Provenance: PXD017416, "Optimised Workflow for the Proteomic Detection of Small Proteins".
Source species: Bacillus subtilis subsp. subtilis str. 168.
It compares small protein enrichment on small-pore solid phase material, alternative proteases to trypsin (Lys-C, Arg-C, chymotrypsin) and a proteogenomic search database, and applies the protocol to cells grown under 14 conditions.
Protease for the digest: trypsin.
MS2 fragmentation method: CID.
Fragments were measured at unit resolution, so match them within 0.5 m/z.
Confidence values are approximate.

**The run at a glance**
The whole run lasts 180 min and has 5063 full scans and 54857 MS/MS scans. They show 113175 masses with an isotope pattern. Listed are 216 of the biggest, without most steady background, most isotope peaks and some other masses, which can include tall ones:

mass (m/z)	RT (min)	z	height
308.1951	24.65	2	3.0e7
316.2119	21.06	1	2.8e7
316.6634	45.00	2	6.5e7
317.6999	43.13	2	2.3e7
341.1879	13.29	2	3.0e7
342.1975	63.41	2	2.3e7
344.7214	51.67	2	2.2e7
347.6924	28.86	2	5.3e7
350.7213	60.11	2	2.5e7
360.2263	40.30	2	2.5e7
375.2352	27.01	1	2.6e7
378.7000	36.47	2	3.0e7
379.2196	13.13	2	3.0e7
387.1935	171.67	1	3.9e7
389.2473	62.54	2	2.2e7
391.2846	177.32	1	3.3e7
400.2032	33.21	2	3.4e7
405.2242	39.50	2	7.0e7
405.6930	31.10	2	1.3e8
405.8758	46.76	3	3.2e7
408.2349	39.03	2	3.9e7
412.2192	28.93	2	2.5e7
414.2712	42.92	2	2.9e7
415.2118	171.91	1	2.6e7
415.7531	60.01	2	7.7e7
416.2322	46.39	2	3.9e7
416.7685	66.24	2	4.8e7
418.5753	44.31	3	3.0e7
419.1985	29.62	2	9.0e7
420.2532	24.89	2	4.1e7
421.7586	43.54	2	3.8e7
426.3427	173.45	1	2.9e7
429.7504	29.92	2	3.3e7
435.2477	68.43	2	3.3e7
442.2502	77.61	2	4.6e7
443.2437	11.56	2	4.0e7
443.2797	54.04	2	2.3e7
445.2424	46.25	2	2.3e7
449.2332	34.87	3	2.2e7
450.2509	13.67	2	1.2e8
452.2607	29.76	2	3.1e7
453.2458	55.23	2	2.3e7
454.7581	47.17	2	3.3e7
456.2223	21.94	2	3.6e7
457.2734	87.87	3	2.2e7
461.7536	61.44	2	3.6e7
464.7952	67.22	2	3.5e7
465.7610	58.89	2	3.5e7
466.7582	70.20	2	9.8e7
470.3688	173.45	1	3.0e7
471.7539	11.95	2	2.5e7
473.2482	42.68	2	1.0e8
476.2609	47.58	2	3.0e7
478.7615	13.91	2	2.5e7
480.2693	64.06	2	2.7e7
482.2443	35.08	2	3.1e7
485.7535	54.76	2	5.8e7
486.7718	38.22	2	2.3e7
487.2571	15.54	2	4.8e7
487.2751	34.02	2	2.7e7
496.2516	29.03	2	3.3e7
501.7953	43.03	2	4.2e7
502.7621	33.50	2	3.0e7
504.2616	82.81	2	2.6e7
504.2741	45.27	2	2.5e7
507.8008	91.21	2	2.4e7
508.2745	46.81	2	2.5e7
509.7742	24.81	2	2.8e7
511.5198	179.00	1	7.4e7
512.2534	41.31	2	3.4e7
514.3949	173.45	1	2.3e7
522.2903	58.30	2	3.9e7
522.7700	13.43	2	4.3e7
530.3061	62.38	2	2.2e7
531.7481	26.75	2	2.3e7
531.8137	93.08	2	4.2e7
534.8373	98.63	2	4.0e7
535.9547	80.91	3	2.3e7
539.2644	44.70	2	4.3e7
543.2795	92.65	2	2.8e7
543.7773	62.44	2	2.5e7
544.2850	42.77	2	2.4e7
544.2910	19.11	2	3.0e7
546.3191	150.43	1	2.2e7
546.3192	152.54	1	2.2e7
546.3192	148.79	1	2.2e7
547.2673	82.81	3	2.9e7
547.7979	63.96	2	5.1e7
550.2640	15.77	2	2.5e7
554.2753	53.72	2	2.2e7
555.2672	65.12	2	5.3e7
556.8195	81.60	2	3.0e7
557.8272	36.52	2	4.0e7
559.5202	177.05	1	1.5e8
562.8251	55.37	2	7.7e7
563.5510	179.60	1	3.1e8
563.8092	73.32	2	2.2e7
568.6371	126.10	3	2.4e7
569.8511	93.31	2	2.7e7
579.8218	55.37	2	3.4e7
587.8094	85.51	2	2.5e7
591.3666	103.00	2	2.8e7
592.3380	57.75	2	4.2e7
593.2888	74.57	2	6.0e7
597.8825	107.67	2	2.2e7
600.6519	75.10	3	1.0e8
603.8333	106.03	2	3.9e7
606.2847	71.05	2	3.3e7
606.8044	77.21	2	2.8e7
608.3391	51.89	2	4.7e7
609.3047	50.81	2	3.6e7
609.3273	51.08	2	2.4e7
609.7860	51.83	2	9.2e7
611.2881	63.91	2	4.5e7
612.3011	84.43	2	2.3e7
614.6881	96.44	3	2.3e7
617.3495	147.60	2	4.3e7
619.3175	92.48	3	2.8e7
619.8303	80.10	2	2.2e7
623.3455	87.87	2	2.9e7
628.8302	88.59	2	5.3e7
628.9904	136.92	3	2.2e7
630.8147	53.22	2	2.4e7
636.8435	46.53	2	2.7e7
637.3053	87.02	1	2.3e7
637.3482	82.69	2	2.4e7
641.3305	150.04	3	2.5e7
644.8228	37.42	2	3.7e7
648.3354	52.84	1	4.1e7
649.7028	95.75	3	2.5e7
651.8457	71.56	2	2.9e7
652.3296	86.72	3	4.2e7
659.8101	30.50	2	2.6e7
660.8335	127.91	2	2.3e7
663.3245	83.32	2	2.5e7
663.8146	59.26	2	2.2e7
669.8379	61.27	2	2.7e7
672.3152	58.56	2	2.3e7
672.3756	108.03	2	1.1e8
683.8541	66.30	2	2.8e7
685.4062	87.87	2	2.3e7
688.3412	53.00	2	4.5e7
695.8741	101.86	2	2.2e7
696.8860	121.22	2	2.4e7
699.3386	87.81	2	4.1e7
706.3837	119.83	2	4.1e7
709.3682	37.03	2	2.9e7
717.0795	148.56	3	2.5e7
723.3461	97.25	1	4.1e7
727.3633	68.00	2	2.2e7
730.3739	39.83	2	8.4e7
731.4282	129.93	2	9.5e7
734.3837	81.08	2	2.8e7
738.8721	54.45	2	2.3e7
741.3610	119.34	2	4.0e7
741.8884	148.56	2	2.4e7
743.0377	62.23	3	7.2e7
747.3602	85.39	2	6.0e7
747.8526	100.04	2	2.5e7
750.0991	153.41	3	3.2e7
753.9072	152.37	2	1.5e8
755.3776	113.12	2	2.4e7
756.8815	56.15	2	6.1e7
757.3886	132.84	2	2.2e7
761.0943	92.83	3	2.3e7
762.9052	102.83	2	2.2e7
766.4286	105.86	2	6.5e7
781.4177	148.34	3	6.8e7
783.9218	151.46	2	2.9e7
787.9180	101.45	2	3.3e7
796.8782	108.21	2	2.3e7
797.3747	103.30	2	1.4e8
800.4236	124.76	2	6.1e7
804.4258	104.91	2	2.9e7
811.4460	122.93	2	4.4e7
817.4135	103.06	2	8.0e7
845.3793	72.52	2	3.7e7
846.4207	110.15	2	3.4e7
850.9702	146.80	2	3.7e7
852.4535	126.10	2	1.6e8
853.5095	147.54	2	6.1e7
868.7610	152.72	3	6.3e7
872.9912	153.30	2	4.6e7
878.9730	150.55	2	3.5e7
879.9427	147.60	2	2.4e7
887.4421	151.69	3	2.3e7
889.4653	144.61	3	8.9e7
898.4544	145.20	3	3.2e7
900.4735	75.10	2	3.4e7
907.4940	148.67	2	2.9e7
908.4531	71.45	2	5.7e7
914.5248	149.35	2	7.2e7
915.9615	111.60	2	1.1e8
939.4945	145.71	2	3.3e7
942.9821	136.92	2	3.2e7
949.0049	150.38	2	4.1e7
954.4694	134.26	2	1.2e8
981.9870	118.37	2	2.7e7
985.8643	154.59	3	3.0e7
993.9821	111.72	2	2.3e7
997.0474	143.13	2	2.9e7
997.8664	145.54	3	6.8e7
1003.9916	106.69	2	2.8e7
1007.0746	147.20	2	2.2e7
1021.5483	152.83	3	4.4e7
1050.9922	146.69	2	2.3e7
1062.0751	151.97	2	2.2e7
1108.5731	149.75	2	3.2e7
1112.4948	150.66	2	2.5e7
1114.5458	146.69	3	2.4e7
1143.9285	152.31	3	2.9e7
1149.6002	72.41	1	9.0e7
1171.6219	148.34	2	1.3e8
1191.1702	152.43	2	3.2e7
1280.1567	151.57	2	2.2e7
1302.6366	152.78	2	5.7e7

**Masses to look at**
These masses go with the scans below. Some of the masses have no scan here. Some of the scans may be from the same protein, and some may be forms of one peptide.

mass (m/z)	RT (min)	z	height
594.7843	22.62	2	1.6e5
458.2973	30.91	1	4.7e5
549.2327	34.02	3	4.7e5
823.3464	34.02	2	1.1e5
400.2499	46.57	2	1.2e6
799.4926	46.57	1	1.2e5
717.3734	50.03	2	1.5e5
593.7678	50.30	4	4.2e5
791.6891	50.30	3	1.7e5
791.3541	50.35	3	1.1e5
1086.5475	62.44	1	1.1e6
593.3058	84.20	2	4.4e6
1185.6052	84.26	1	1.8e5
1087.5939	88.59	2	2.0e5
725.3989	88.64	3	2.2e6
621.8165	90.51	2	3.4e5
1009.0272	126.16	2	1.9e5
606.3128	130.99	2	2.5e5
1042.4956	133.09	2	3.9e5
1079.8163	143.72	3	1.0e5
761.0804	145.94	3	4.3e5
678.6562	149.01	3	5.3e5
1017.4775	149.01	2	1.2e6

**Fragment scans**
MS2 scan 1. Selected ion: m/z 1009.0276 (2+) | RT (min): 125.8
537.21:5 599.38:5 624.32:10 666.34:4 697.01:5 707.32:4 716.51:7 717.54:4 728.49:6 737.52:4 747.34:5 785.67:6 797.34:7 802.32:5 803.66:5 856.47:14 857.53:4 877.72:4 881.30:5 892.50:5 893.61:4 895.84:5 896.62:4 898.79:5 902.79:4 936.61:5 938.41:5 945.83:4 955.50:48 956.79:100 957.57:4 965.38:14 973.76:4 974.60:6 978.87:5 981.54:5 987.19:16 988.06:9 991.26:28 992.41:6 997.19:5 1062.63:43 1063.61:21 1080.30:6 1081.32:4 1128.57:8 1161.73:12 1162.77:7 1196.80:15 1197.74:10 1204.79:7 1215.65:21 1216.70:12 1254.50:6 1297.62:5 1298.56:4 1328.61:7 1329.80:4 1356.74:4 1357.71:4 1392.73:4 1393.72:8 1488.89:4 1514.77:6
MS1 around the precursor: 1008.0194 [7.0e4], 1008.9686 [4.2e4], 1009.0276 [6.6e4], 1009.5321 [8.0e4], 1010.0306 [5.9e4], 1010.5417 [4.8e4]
Proposed peptide: [Carbamidomethyl]-AVLEEEQVPEVLSTFAAK
Estimated confidence: moderate, 70%
Protein: Glutamate--tRNA ligase (gltX, P22250), if the peptide is right
Peaks accounted for: {"537.21": "y5", "624.32": "y6", "737.52": "y7", "965.38": "y9", "1062.63": "y10", "1161.73": "y11", "599.38": "b5", "728.49": "b6", "856.47": "b7", "955.50": "b8", "1393.72": "b12", "938.41": "b8-17", "857.53": "b7 13C", "1063.61": "y10 13C", "1162.77": "y11 13C"}

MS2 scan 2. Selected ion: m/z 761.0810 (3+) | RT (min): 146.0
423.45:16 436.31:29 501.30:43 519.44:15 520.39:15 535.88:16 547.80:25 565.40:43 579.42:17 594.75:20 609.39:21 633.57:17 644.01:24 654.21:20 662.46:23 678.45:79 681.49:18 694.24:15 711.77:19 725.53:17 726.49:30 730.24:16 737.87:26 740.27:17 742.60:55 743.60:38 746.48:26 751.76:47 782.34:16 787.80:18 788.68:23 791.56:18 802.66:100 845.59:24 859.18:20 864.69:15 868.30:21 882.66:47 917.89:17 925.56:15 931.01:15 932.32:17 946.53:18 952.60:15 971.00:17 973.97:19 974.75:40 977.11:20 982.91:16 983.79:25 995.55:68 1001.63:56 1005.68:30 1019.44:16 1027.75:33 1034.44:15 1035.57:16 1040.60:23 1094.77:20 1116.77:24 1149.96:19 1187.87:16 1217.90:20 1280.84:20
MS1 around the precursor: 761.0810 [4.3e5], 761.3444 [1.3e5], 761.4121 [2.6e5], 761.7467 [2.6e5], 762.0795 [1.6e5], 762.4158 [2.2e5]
Proposed peptide: ALGDANVAGIIVADPLIIETC[Carbamidomethyl]R
Estimated confidence: high, 90%
Protein: tRNA hydroxylation protein P1 (trhP1, O32034)
Peaks accounted for: {"436.31": "y3", "565.40": "y4", "678.45": "y5", "791.56": "y6", "1001.63": "y8", "501.30": "y8^2", "1116.77": "y9", "644.01": "y11^2", "882.66": "b10", "995.55": "b11", "1094.77": "b12", "1280.84": "b14", "802.66": "b17^2", "859.18": "b18^2"}

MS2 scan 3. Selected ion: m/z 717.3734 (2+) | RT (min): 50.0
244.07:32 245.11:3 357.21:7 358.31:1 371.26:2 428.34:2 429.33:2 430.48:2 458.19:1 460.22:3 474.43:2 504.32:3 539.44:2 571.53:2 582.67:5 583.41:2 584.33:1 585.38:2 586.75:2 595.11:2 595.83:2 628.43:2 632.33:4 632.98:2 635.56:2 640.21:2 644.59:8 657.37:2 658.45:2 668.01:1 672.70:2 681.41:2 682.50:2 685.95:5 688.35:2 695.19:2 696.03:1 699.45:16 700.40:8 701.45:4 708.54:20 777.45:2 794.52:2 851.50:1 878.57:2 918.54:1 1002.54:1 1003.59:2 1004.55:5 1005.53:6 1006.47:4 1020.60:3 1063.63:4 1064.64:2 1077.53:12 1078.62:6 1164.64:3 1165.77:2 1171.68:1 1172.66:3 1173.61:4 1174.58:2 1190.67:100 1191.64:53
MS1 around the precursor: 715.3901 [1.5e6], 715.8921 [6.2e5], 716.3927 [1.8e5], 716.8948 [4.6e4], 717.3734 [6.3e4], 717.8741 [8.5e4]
Proposed peptide: VAVTGQTHGPELPQ
Estimated confidence: very high, 99%
Protein: Glutamate--tRNA ligase (gltX, P22250)
Peaks accounted for: {"244.07": "y2", "357.21": "y3", "878.57": "y8", "1063.63": "y10", "1164.64": "y11", "632.33": "y12^2", "1077.53": "b11", "1190.67": "b12", "644.59": "b13^2", "1172.66": "b12-18", "1173.61": "b12-17", "708.54": "parent-18^2", "358.31": "y3 13C", "1064.64": "y10 13C", "1078.62": "b11 13C", "1165.77": "y11 13C", "1174.58": "b12-17 13C", "1191.64": "b12 13C"}

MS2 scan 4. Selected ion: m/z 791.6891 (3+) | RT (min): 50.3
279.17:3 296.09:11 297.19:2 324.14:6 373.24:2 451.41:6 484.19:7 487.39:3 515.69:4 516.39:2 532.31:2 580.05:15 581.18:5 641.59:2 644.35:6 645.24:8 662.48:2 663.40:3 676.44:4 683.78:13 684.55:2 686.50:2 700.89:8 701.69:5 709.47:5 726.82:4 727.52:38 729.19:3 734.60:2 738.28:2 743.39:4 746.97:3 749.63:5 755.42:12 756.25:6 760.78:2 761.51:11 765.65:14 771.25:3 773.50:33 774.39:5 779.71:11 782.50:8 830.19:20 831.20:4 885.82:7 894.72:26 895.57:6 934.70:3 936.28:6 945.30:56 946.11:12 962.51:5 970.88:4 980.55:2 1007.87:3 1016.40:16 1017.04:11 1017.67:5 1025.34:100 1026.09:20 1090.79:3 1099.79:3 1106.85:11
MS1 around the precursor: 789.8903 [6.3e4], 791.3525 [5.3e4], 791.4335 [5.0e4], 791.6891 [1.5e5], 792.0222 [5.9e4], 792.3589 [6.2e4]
Proposed peptide: C[Carbamidomethyl]YC[Carbamidomethyl]TEEELEKEREEQIAR selected as M+1
Estimated confidence: very high, 99%
Protein: Glutamate--tRNA ligase (gltX, P22250)
Peaks accounted for: {"487.39": "y4", "580.05": "y9^2", "644.35": "y10^2", "700.89": "y11^2", "765.65": "y12^2", "830.19": "y13^2", "894.72": "y14^2", "945.30": "y15^2", "1025.34": "y16^2", "683.78": "y16^3", "1106.85": "y17^2", "324.14": "b2", "484.19": "b3", "296.09": "a2", "1016.40": "y16-18^2 or y16-17^2"}

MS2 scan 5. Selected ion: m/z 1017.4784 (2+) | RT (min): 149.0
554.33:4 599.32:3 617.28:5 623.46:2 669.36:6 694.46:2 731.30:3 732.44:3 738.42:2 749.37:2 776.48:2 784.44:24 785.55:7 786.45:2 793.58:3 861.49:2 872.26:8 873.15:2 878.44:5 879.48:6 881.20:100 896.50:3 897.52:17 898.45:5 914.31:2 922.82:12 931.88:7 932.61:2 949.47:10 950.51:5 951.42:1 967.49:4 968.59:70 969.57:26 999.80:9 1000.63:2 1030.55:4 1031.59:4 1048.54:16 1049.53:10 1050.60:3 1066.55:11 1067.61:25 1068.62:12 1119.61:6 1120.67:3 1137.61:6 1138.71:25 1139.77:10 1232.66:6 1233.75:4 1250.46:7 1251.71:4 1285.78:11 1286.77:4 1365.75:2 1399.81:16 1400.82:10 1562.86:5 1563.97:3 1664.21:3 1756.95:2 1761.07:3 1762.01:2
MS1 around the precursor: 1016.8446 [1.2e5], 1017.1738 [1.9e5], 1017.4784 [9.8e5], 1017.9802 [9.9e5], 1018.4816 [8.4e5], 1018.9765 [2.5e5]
Proposed peptide: DGTPTYNFAVAIDDYLMK
Estimated confidence: very high, 99%
Protein: Glutamate--tRNA ligase (gltX, P22250)
Peaks accounted for: {"554.33": "y4", "669.36": "y5", "784.44": "y6", "897.52": "y7", "968.59": "y8", "1067.61": "y9", "1138.71": "y10", "1285.78": "y11", "1399.81": "y12", "1562.86": "y13", "1761.07": "y15", "881.20": "y15^2", "749.37": "b7", "896.50": "b8", "967.49": "b9", "1066.55": "b10", "1137.61": "b11", "1365.75": "b13", "1756.95": "b16", "872.26": "y15-18^2", "922.82": "y16-18^2", "617.28": "b6-18", "731.30": "b7-18", "878.44": "b8-18", "949.47": "b9-18", "1048.54": "b10-18", "1119.61": "b11-18", "1232.66": "b12-18", "785.55": "y6 13C", "898.45": "y7 13C", "969.57": "y8 13C", "1068.62": "y9 13C", "1139.77": "y10 13C", "1286.77": "y11 13C", "1400.82": "y12 13C", "1563.97": "y13 13C", "1762.01": "y15 13C"}

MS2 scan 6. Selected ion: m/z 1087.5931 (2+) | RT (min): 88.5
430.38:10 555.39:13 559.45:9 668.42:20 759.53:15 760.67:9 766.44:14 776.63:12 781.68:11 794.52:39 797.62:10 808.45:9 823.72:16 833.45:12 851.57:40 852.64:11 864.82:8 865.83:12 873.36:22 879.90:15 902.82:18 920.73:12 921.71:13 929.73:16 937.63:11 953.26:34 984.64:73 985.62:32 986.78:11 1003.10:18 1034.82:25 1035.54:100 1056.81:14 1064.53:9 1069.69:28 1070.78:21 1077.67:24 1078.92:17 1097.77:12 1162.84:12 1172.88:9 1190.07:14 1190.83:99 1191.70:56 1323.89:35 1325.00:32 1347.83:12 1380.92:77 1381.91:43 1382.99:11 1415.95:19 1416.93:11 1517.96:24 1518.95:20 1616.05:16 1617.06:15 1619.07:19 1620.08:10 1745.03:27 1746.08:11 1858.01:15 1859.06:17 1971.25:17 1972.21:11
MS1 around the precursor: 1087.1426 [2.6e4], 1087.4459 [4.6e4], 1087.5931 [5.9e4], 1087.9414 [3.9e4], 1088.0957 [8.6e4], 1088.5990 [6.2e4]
Against scan 3, this peptide measures about 740.44 Da heavier. The peaks in common include that scan's b11 and b12. Shifted by that mass: scan 3's y2 to 984.64 (y9 here), y3 to 1097.77 (y10 here), y8 to 1619.07 (y15 here).
Proposed peptide: VAVTGQTHGPELPQSIELIGK
Estimated confidence: very high, 99%
Protein: Glutamate--tRNA ligase (gltX, P22250)
Peaks accounted for: {"430.38": "y4", "559.45": "y5", "984.64": "y9", "1097.77": "y10", "1323.89": "y12", "1380.92": "y13", "1517.96": "y14", "1619.07": "y15", "902.82": "y17^2", "953.26": "y18^2", "794.52": "b8", "851.57": "b9", "1077.67": "b11", "1190.83": "b12", "1415.95": "b14", "1616.05": "b16", "1745.03": "b17", "1858.01": "b18", "929.73": "b18^2", "1971.25": "b19", "776.63": "b8-18", "833.45": "b9-18", "759.53": "y7 or y14^2", "1078.92": "parent-18^2", "852.64": "b9 13C", "985.62": "y9 13C", "1191.70": "b12 13C", "1325.00": "y12 13C", "1381.91": "y13 13C", "1416.93": "b14 13C", "1518.95": "y14 13C", "1617.06": "b16 13C", "1620.08": "y15 13C", "1746.08": "b17 13C", "1859.06": "b18 13C", "1972.21": "b19 13C"}

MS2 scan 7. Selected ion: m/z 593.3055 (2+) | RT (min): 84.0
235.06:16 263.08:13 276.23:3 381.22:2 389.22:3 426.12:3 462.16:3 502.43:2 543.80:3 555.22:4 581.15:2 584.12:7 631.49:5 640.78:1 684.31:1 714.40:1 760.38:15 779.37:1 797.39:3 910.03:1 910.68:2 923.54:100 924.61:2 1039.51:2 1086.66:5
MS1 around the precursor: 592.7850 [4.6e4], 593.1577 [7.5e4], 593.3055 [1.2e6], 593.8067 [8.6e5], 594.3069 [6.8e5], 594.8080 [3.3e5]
Proposed peptide: VYYEELLEK
Estimated confidence: very high, 99%
Protein: Glutamate--tRNA ligase (gltX, P22250)
Peaks accounted for: {"276.23": "y2", "389.22": "y3", "502.43": "y4", "631.49": "y5", "760.38": "y6", "923.54": "y7", "462.16": "y7^2", "1086.66": "y8", "543.80": "y8^2", "263.08": "b2", "426.12": "b3", "555.22": "b4", "684.31": "b5", "797.39": "b6", "910.68": "b7", "1039.51": "b8", "779.37": "b6-18", "235.06": "a2", "924.61": "y7 13C"}

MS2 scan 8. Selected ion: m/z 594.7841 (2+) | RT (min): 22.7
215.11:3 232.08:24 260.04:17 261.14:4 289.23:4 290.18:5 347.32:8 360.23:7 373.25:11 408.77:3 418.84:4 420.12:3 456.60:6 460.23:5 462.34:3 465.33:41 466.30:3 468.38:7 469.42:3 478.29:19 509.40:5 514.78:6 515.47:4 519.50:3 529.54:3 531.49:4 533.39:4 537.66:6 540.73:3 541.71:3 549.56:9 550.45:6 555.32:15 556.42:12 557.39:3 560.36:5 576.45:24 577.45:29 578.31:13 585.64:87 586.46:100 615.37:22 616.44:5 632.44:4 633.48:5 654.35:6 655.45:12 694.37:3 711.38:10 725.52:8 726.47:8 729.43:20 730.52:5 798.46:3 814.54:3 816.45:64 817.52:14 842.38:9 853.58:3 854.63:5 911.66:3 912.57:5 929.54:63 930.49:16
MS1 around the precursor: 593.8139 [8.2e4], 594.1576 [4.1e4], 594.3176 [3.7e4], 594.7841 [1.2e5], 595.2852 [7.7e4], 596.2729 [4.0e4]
Proposed peptide: C[Carbamidomethyl]VLSNHMTAR
Estimated confidence: very high, 99%
Protein: tRNA hydroxylation protein P1 (trhP1, O32034)
Peaks accounted for: {"347.32": "y3", "478.29": "y4", "615.37": "y5", "729.43": "y6", "816.45": "y7", "408.77": "y7^2", "929.54": "y8", "465.33": "y8^2", "514.78": "y9^2", "260.04": "b2", "373.25": "b3", "460.23": "b4", "711.38": "b6", "842.38": "b7", "798.46": "y7-18", "912.57": "y8-17", "694.37": "b6-17", "232.08": "a2", "585.64": "parent-18^2", "616.44": "y5 13C", "730.52": "y6 13C", "817.52": "y7 13C", "930.49": "y8 13C"}

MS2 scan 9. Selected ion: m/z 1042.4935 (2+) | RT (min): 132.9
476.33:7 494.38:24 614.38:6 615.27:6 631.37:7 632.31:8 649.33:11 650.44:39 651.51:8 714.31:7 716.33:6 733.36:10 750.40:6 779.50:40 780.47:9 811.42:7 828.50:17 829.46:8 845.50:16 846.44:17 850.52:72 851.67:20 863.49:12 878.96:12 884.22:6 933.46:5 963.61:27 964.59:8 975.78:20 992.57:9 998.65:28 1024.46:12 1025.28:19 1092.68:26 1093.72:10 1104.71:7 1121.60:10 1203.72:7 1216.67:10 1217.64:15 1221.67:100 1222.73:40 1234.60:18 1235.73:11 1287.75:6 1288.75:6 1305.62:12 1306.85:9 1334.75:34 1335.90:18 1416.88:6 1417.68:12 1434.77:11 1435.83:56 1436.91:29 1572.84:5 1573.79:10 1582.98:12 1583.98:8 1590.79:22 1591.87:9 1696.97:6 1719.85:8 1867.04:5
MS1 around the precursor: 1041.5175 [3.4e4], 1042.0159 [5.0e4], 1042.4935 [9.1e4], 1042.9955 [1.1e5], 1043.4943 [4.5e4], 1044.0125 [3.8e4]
Proposed peptide: SNADNFTIEEIAEGVEFAK
Estimated confidence: very high, 99%
Protein: tRNA hydroxylation protein P1 (trhP1, O32034)
Peaks accounted for: {"494.38": "y4", "650.44": "y6", "779.50": "y7", "850.52": "y8", "963.61": "y9", "1092.68": "y10", "1221.67": "y11", "1334.75": "y12", "1435.83": "y13", "1582.98": "y14", "1696.97": "y15", "649.33": "b6", "750.40": "b7", "863.49": "b8", "992.57": "b9", "1121.60": "b10", "1234.60": "b11", "1305.62": "b12", "1434.77": "b13", "1590.79": "b15", "1719.85": "b16", "1867.04": "b17", "476.33": "y4-18", "1203.72": "y11-18", "631.37": "b6-18", "632.31": "b6-17", "733.36": "b7-17", "845.50": "b8-18", "846.44": "b8-17", "1216.67": "b11-18", "1217.64": "b11-17", "1287.75": "b12-18", "1288.75": "b12-17", "1417.68": "b13-17", "1572.84": "b15-18", "1573.79": "b15-17", "651.51": "y6 13C", "780.47": "y7 13C", "851.67": "y8 13C", "964.59": "y9 13C", "1093.72": "y10 13C", "1222.73": "y11 13C", "1235.73": "b11 13C", "1335.90": "y12 13C", "1436.91": "y13 13C", "1583.98": "y14 13C", "1591.87": "b15 13C"}

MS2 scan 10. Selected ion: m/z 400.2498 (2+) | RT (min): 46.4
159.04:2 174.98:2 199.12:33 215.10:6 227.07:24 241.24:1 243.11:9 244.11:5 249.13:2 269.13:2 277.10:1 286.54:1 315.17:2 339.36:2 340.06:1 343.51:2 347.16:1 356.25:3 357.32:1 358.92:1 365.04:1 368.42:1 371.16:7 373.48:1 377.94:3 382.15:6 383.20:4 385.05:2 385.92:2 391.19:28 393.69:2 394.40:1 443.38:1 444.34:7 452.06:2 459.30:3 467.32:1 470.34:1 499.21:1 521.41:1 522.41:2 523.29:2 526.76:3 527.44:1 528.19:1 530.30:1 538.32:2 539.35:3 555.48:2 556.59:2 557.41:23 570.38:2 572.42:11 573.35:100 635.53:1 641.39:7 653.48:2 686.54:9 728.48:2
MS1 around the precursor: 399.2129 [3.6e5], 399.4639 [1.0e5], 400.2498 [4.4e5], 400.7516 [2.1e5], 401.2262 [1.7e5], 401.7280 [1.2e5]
Proposed peptide: LIESIPK
Estimated confidence: very high, 99%
Protein: tRNA hydroxylation protein P1 (trhP1, O32034)
Peaks accounted for: {"444.34": "y4", "573.35": "y5", "686.54": "y6", "356.25": "b3", "555.48": "y5-18", "538.32": "b5-18", "199.12": "a2", "227.07": "b2 or y2-17", "391.19": "parent-18^2"}

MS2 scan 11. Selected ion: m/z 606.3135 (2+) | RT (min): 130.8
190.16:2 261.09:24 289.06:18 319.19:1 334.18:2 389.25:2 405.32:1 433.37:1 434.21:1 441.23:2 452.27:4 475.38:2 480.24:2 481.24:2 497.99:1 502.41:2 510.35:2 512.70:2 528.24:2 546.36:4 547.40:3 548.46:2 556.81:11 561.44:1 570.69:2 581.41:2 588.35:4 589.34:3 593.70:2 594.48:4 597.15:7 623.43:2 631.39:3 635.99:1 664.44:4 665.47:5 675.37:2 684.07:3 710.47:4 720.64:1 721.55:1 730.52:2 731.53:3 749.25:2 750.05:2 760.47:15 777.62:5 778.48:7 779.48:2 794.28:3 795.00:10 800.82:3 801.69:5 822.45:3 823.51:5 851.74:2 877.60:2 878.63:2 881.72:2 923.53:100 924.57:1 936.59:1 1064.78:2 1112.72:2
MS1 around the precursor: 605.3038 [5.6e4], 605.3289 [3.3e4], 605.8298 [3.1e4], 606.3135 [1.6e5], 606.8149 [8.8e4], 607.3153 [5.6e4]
Proposed peptide: unassigned

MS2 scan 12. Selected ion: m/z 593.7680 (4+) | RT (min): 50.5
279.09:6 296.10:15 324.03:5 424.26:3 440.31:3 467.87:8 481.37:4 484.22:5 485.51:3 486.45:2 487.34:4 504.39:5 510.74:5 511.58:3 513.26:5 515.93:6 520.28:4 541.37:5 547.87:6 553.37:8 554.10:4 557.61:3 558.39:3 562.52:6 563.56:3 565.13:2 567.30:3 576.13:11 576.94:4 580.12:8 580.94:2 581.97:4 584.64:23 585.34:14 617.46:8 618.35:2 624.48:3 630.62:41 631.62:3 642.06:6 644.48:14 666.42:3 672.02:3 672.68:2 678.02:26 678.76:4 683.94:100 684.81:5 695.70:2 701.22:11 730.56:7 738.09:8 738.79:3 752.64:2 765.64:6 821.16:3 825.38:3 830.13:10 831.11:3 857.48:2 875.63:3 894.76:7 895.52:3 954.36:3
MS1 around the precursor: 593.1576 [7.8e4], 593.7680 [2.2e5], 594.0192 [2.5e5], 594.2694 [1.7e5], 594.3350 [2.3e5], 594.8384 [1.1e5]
Proposed peptide: C[Carbamidomethyl]YC[Carbamidomethyl]TEEELEKEREEQIAR
Estimated confidence: very high, 99%
Protein: Glutamate--tRNA ligase (gltX, P22250)
Peaks accounted for: {"487.34": "y4", "644.48": "y10^2", "701.22": "y11^2", "830.13": "y13^2", "630.62": "y15^3", "683.94": "y16^3", "324.03": "b2", "484.22": "b3", "585.34": "b4", "296.10": "a2", "678.02": "y16-18^3 or y16-17^3"}

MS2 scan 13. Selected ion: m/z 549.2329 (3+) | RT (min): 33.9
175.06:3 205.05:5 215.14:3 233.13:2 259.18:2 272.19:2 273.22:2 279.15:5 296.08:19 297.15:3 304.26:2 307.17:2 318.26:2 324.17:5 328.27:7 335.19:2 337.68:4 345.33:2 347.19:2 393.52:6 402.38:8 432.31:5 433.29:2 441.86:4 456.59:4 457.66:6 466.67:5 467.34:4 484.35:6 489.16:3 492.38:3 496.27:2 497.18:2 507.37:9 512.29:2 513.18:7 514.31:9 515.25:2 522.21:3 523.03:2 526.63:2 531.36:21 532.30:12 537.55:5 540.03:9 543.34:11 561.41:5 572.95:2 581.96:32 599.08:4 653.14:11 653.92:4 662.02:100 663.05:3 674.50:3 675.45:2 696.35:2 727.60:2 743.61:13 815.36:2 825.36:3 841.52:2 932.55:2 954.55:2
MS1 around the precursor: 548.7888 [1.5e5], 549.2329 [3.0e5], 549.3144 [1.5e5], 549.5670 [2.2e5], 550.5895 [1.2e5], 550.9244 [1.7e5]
Proposed peptide: C[Carbamidomethyl]YC[Carbamidomethyl]TEEELEKER
Estimated confidence: very high, 99%
Protein: Glutamate--tRNA ligase (gltX, P22250)
Peaks accounted for: {"175.06": "y1", "432.31": "y3", "561.41": "y4", "674.50": "y5", "402.38": "y6^2", "932.55": "y7", "531.36": "y8^2", "581.96": "y9^2", "662.02": "y10^2", "743.61": "y11^2", "324.17": "b2", "484.35": "b3", "653.14": "y10-18^2", "696.35": "b5-18", "825.36": "b6-18", "296.08": "a2", "433.29": "y3 13C", "675.45": "y5 13C"}

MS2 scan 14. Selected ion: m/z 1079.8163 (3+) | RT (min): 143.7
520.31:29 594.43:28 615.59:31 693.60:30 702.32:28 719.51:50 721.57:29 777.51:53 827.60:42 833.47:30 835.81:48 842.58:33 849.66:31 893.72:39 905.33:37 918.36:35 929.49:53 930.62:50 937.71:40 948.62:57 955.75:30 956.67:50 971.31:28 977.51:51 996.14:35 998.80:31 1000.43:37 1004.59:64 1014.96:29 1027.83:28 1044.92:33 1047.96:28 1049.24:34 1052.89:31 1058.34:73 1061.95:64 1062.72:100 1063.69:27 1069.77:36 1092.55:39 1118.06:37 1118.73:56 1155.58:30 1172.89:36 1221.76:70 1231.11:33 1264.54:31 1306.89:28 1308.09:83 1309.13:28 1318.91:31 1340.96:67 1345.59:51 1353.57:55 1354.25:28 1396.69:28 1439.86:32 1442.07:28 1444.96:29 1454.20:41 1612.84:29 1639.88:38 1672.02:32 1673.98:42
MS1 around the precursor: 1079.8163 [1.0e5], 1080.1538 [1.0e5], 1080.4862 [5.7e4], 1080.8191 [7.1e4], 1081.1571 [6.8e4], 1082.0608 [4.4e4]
Proposed peptide: WDYDLYQTDGANAVALYGEEDAPFAMSPK
Estimated confidence: high, 90%
Protein: tRNA hydroxylation protein P1 (trhP1, O32034)
Peaks accounted for: {"777.51": "y7", "1092.55": "y10", "1221.76": "y11", "721.57": "y13^2", "955.75": "y18^2", "1612.84": "b14", "842.58": "b15^2", "1231.11": "b22^2", "1353.57": "b24^2", "1454.20": "b26^2"}

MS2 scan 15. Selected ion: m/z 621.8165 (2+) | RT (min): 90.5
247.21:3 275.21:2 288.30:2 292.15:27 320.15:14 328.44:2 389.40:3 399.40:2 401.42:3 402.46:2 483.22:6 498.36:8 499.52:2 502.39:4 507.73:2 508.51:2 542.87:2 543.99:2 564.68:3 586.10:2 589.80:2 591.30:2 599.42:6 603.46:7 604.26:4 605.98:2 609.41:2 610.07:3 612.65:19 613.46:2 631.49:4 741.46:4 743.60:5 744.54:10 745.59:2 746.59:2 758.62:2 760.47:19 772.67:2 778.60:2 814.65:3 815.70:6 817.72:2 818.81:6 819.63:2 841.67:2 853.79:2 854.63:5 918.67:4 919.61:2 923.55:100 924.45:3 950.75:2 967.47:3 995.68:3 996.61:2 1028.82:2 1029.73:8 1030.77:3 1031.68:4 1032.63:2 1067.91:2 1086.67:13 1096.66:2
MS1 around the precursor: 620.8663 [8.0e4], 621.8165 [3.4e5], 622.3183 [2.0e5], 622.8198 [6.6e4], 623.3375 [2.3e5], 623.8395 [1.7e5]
Relative to scan 7, the neutral mass is about 57.02 Da heavier. Recurring here: scan 7's y3, y4, y5, y6, y7 and y8. Shifted by that mass: scan 7's b2 to 320.15, b3 to 483.22, b5 to 741.46, b6 to 854.63, b7 to 967.47.
Proposed peptide: [Carbamidomethyl]-VYYEELLEK
Estimated confidence: high, 85%
Protein: Glutamate--tRNA ligase (gltX, P22250)
Peaks accounted for: {"389.40": "y3", "502.39": "y4", "631.49": "y5", "760.47": "y6", "923.55": "y7", "1086.67": "y8", "320.15": "b2", "483.22": "b3", "741.46": "b5", "854.63": "b6", "967.47": "b7", "1096.66": "b8", "292.15": "a2", "612.65": "parent-18^2", "924.45": "y7 13C"}

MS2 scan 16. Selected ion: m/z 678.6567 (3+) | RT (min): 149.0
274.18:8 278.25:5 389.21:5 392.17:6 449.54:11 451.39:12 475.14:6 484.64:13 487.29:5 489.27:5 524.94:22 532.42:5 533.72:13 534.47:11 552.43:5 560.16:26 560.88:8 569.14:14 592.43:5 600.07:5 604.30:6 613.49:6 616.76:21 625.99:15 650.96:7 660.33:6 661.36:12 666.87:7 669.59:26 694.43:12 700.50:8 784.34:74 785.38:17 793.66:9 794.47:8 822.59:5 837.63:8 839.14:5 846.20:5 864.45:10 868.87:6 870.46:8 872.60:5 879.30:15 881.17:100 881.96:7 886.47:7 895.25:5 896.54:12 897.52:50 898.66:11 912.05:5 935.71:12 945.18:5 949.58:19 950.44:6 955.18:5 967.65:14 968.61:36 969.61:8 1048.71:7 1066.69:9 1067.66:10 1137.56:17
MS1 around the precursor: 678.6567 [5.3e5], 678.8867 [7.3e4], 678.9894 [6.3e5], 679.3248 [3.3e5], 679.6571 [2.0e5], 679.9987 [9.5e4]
Same neutral mass as scan 5, at another charge and at about the same time. Shared peaks include that scan's b10, b11, y5, y6, y7, y8, y9 and y15^2.
Proposed peptide: DGTPTYNFAVAIDDYLMK
Estimated confidence: very high, 99%
Protein: Glutamate--tRNA ligase (gltX, P22250)
Peaks accounted for: {"278.25": "y2", "669.59": "y5", "784.34": "y6", "897.52": "y7", "449.54": "y7^2", "968.61": "y8", "1067.66": "y9", "700.50": "y12^2", "881.17": "y15^2", "274.18": "b3", "896.54": "b8", "967.65": "b9", "484.64": "b9^2", "1066.69": "b10", "533.72": "b10^2", "1137.56": "b11", "625.99": "b12^2", "822.59": "b15^2", "879.30": "b16^2", "949.58": "b9-18", "524.94": "b10-18^2", "935.71": "b17-18^2", "785.38": "y6 13C", "898.66": "y7 13C", "950.44": "b9-18 13C", "969.61": "y8 13C"}

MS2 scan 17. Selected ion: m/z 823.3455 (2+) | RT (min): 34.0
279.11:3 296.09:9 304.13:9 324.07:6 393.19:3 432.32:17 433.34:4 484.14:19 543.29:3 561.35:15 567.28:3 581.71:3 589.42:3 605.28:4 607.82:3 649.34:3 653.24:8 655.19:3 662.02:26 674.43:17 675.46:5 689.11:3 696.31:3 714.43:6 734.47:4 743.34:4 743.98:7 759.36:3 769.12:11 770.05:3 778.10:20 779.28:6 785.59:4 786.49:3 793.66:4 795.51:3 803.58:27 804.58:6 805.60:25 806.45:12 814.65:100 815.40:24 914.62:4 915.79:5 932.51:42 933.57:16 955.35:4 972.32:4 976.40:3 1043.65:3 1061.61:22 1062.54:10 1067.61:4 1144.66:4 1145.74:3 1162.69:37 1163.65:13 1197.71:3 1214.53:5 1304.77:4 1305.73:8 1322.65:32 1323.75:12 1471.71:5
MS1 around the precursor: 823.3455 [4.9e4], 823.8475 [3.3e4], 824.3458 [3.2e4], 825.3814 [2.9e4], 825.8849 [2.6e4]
Same neutral mass as scan 13, at another charge and at about the same time. The peaks in common include that scan's b2, b3, y3, y4, y5, y7, y10^2 and y11^2.
Proposed peptide: C[Carbamidomethyl]YC[Carbamidomethyl]TEEELEKER
Estimated confidence: very high, 99%
Protein: Glutamate--tRNA ligase (gltX, P22250)
Peaks accounted for: {"304.13": "y2", "432.32": "y3", "561.35": "y4", "674.43": "y5", "803.58": "y6", "932.51": "y7", "1061.61": "y8", "1162.69": "y9", "1322.65": "y10", "662.02": "y10^2", "743.34": "y11^2", "324.07": "b2", "484.14": "b3", "972.32": "b7", "1214.53": "b9", "1471.71": "b11", "543.29": "y4-18", "785.59": "y6-18", "914.62": "y7-18", "1043.65": "y8-18", "1144.66": "y9-18", "1304.77": "y10-18", "567.28": "b4-18", "696.31": "b5-18", "955.35": "b7-17", "296.09": "a2", "814.65": "parent-18^2", "433.34": "y3 13C", "675.46": "y5 13C", "804.58": "y6 13C", "933.57": "y7 13C", "1062.54": "y8 13C", "1145.74": "y9-18 13C", "1163.65": "y9 13C", "1323.75": "y10 13C"}

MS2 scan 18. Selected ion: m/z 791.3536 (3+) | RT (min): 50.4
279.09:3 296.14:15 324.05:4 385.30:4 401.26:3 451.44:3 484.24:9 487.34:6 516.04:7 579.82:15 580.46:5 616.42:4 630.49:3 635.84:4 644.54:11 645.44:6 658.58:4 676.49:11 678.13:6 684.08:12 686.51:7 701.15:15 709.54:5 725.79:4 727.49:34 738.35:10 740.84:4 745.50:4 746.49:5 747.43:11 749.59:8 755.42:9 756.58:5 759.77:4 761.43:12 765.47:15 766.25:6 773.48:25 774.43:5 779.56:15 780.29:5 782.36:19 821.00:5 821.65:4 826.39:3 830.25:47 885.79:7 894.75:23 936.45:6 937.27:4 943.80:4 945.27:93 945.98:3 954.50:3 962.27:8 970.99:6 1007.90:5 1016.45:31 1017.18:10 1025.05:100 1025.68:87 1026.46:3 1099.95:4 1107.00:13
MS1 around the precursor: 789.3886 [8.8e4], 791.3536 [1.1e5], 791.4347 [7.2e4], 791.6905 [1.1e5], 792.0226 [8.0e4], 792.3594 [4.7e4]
Same neutral mass as scan 12, at another charge and at about the same time. Recurring here: that scan's b2, b3, y4, y10^2, y11^2, y13^2 and y16^3.
Proposed peptide: C[Carbamidomethyl]YC[Carbamidomethyl]TEEELEKEREEQIAR
Estimated confidence: very high, 99%
Protein: Glutamate--tRNA ligase (gltX, P22250)
Peaks accounted for: {"487.34": "y4", "616.42": "y5", "745.50": "y6", "579.82": "y9^2", "644.54": "y10^2", "701.15": "y11^2", "765.47": "y12^2", "830.25": "y13^2", "894.75": "y14^2", "945.27": "y15^2", "1025.05": "y16^2", "684.08": "y16^3", "1107.00": "y17^2", "738.35": "y17^3", "324.05": "b2", "484.24": "b3", "296.14": "a2"}

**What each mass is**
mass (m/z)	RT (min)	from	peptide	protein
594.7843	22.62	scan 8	C[Carbamidomethyl]VLSNHMTAR	trhP1
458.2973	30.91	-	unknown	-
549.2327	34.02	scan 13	C[Carbamidomethyl]YC[Carbamidomethyl]TEEELEKER	gltX
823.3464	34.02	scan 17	C[Carbamidomethyl]YC[Carbamidomethyl]TEEELEKER	gltX
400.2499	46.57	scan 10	LIESIPK	trhP1
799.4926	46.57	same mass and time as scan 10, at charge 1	LIESIPK	trhP1
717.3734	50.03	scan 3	VAVTGQTHGPELPQ	gltX
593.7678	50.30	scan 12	C[Carbamidomethyl]YC[Carbamidomethyl]TEEELEKEREEQIAR	gltX
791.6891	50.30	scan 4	C[Carbamidomethyl]YC[Carbamidomethyl]TEEELEKEREEQIAR selected as M+1	gltX
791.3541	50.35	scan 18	C[Carbamidomethyl]YC[Carbamidomethyl]TEEELEKEREEQIAR	gltX
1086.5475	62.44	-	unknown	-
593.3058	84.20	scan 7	VYYEELLEK	gltX
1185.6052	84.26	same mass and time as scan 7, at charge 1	VYYEELLEK	gltX
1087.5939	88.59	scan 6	VAVTGQTHGPELPQSIELIGK	gltX
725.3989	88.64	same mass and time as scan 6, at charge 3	VAVTGQTHGPELPQSIELIGK	gltX
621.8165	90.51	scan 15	[Carbamidomethyl]-VYYEELLEK	gltX
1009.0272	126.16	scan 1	[Carbamidomethyl]-AVLEEEQVPEVLSTFAAK (uncertain)	gltX, if the peptide is right
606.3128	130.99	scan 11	unknown	-
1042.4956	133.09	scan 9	SNADNFTIEEIAEGVEFAK	trhP1
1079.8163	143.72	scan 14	WDYDLYQTDGANAVALYGEEDAPFAMSPK	trhP1
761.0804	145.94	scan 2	ALGDANVAGIIVADPLIIETC[Carbamidomethyl]R	trhP1
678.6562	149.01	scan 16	DGTPTYNFAVAIDDYLMK	gltX
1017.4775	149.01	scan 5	DGTPTYNFAVAIDDYLMK	gltX

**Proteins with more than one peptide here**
- Scans 2, 8, 9, 10 and 14: 5 peptides of tRNA hydroxylation protein P1 (trhP1, O32034). These scans cover residues 56-74, 102-123, 194-203, 216-244 and 248-254 of its 422 residues.
- Scans 3, 4, 5, 6, 7, 12, 13, 15, 16, 17 and 18: 6 peptides of Glutamate--tRNA ligase (gltX, P22250). These scans cover residues 94-102, 108-125, 191-208 and 453-473 of its 483 residues. Scan 1 may belong here too.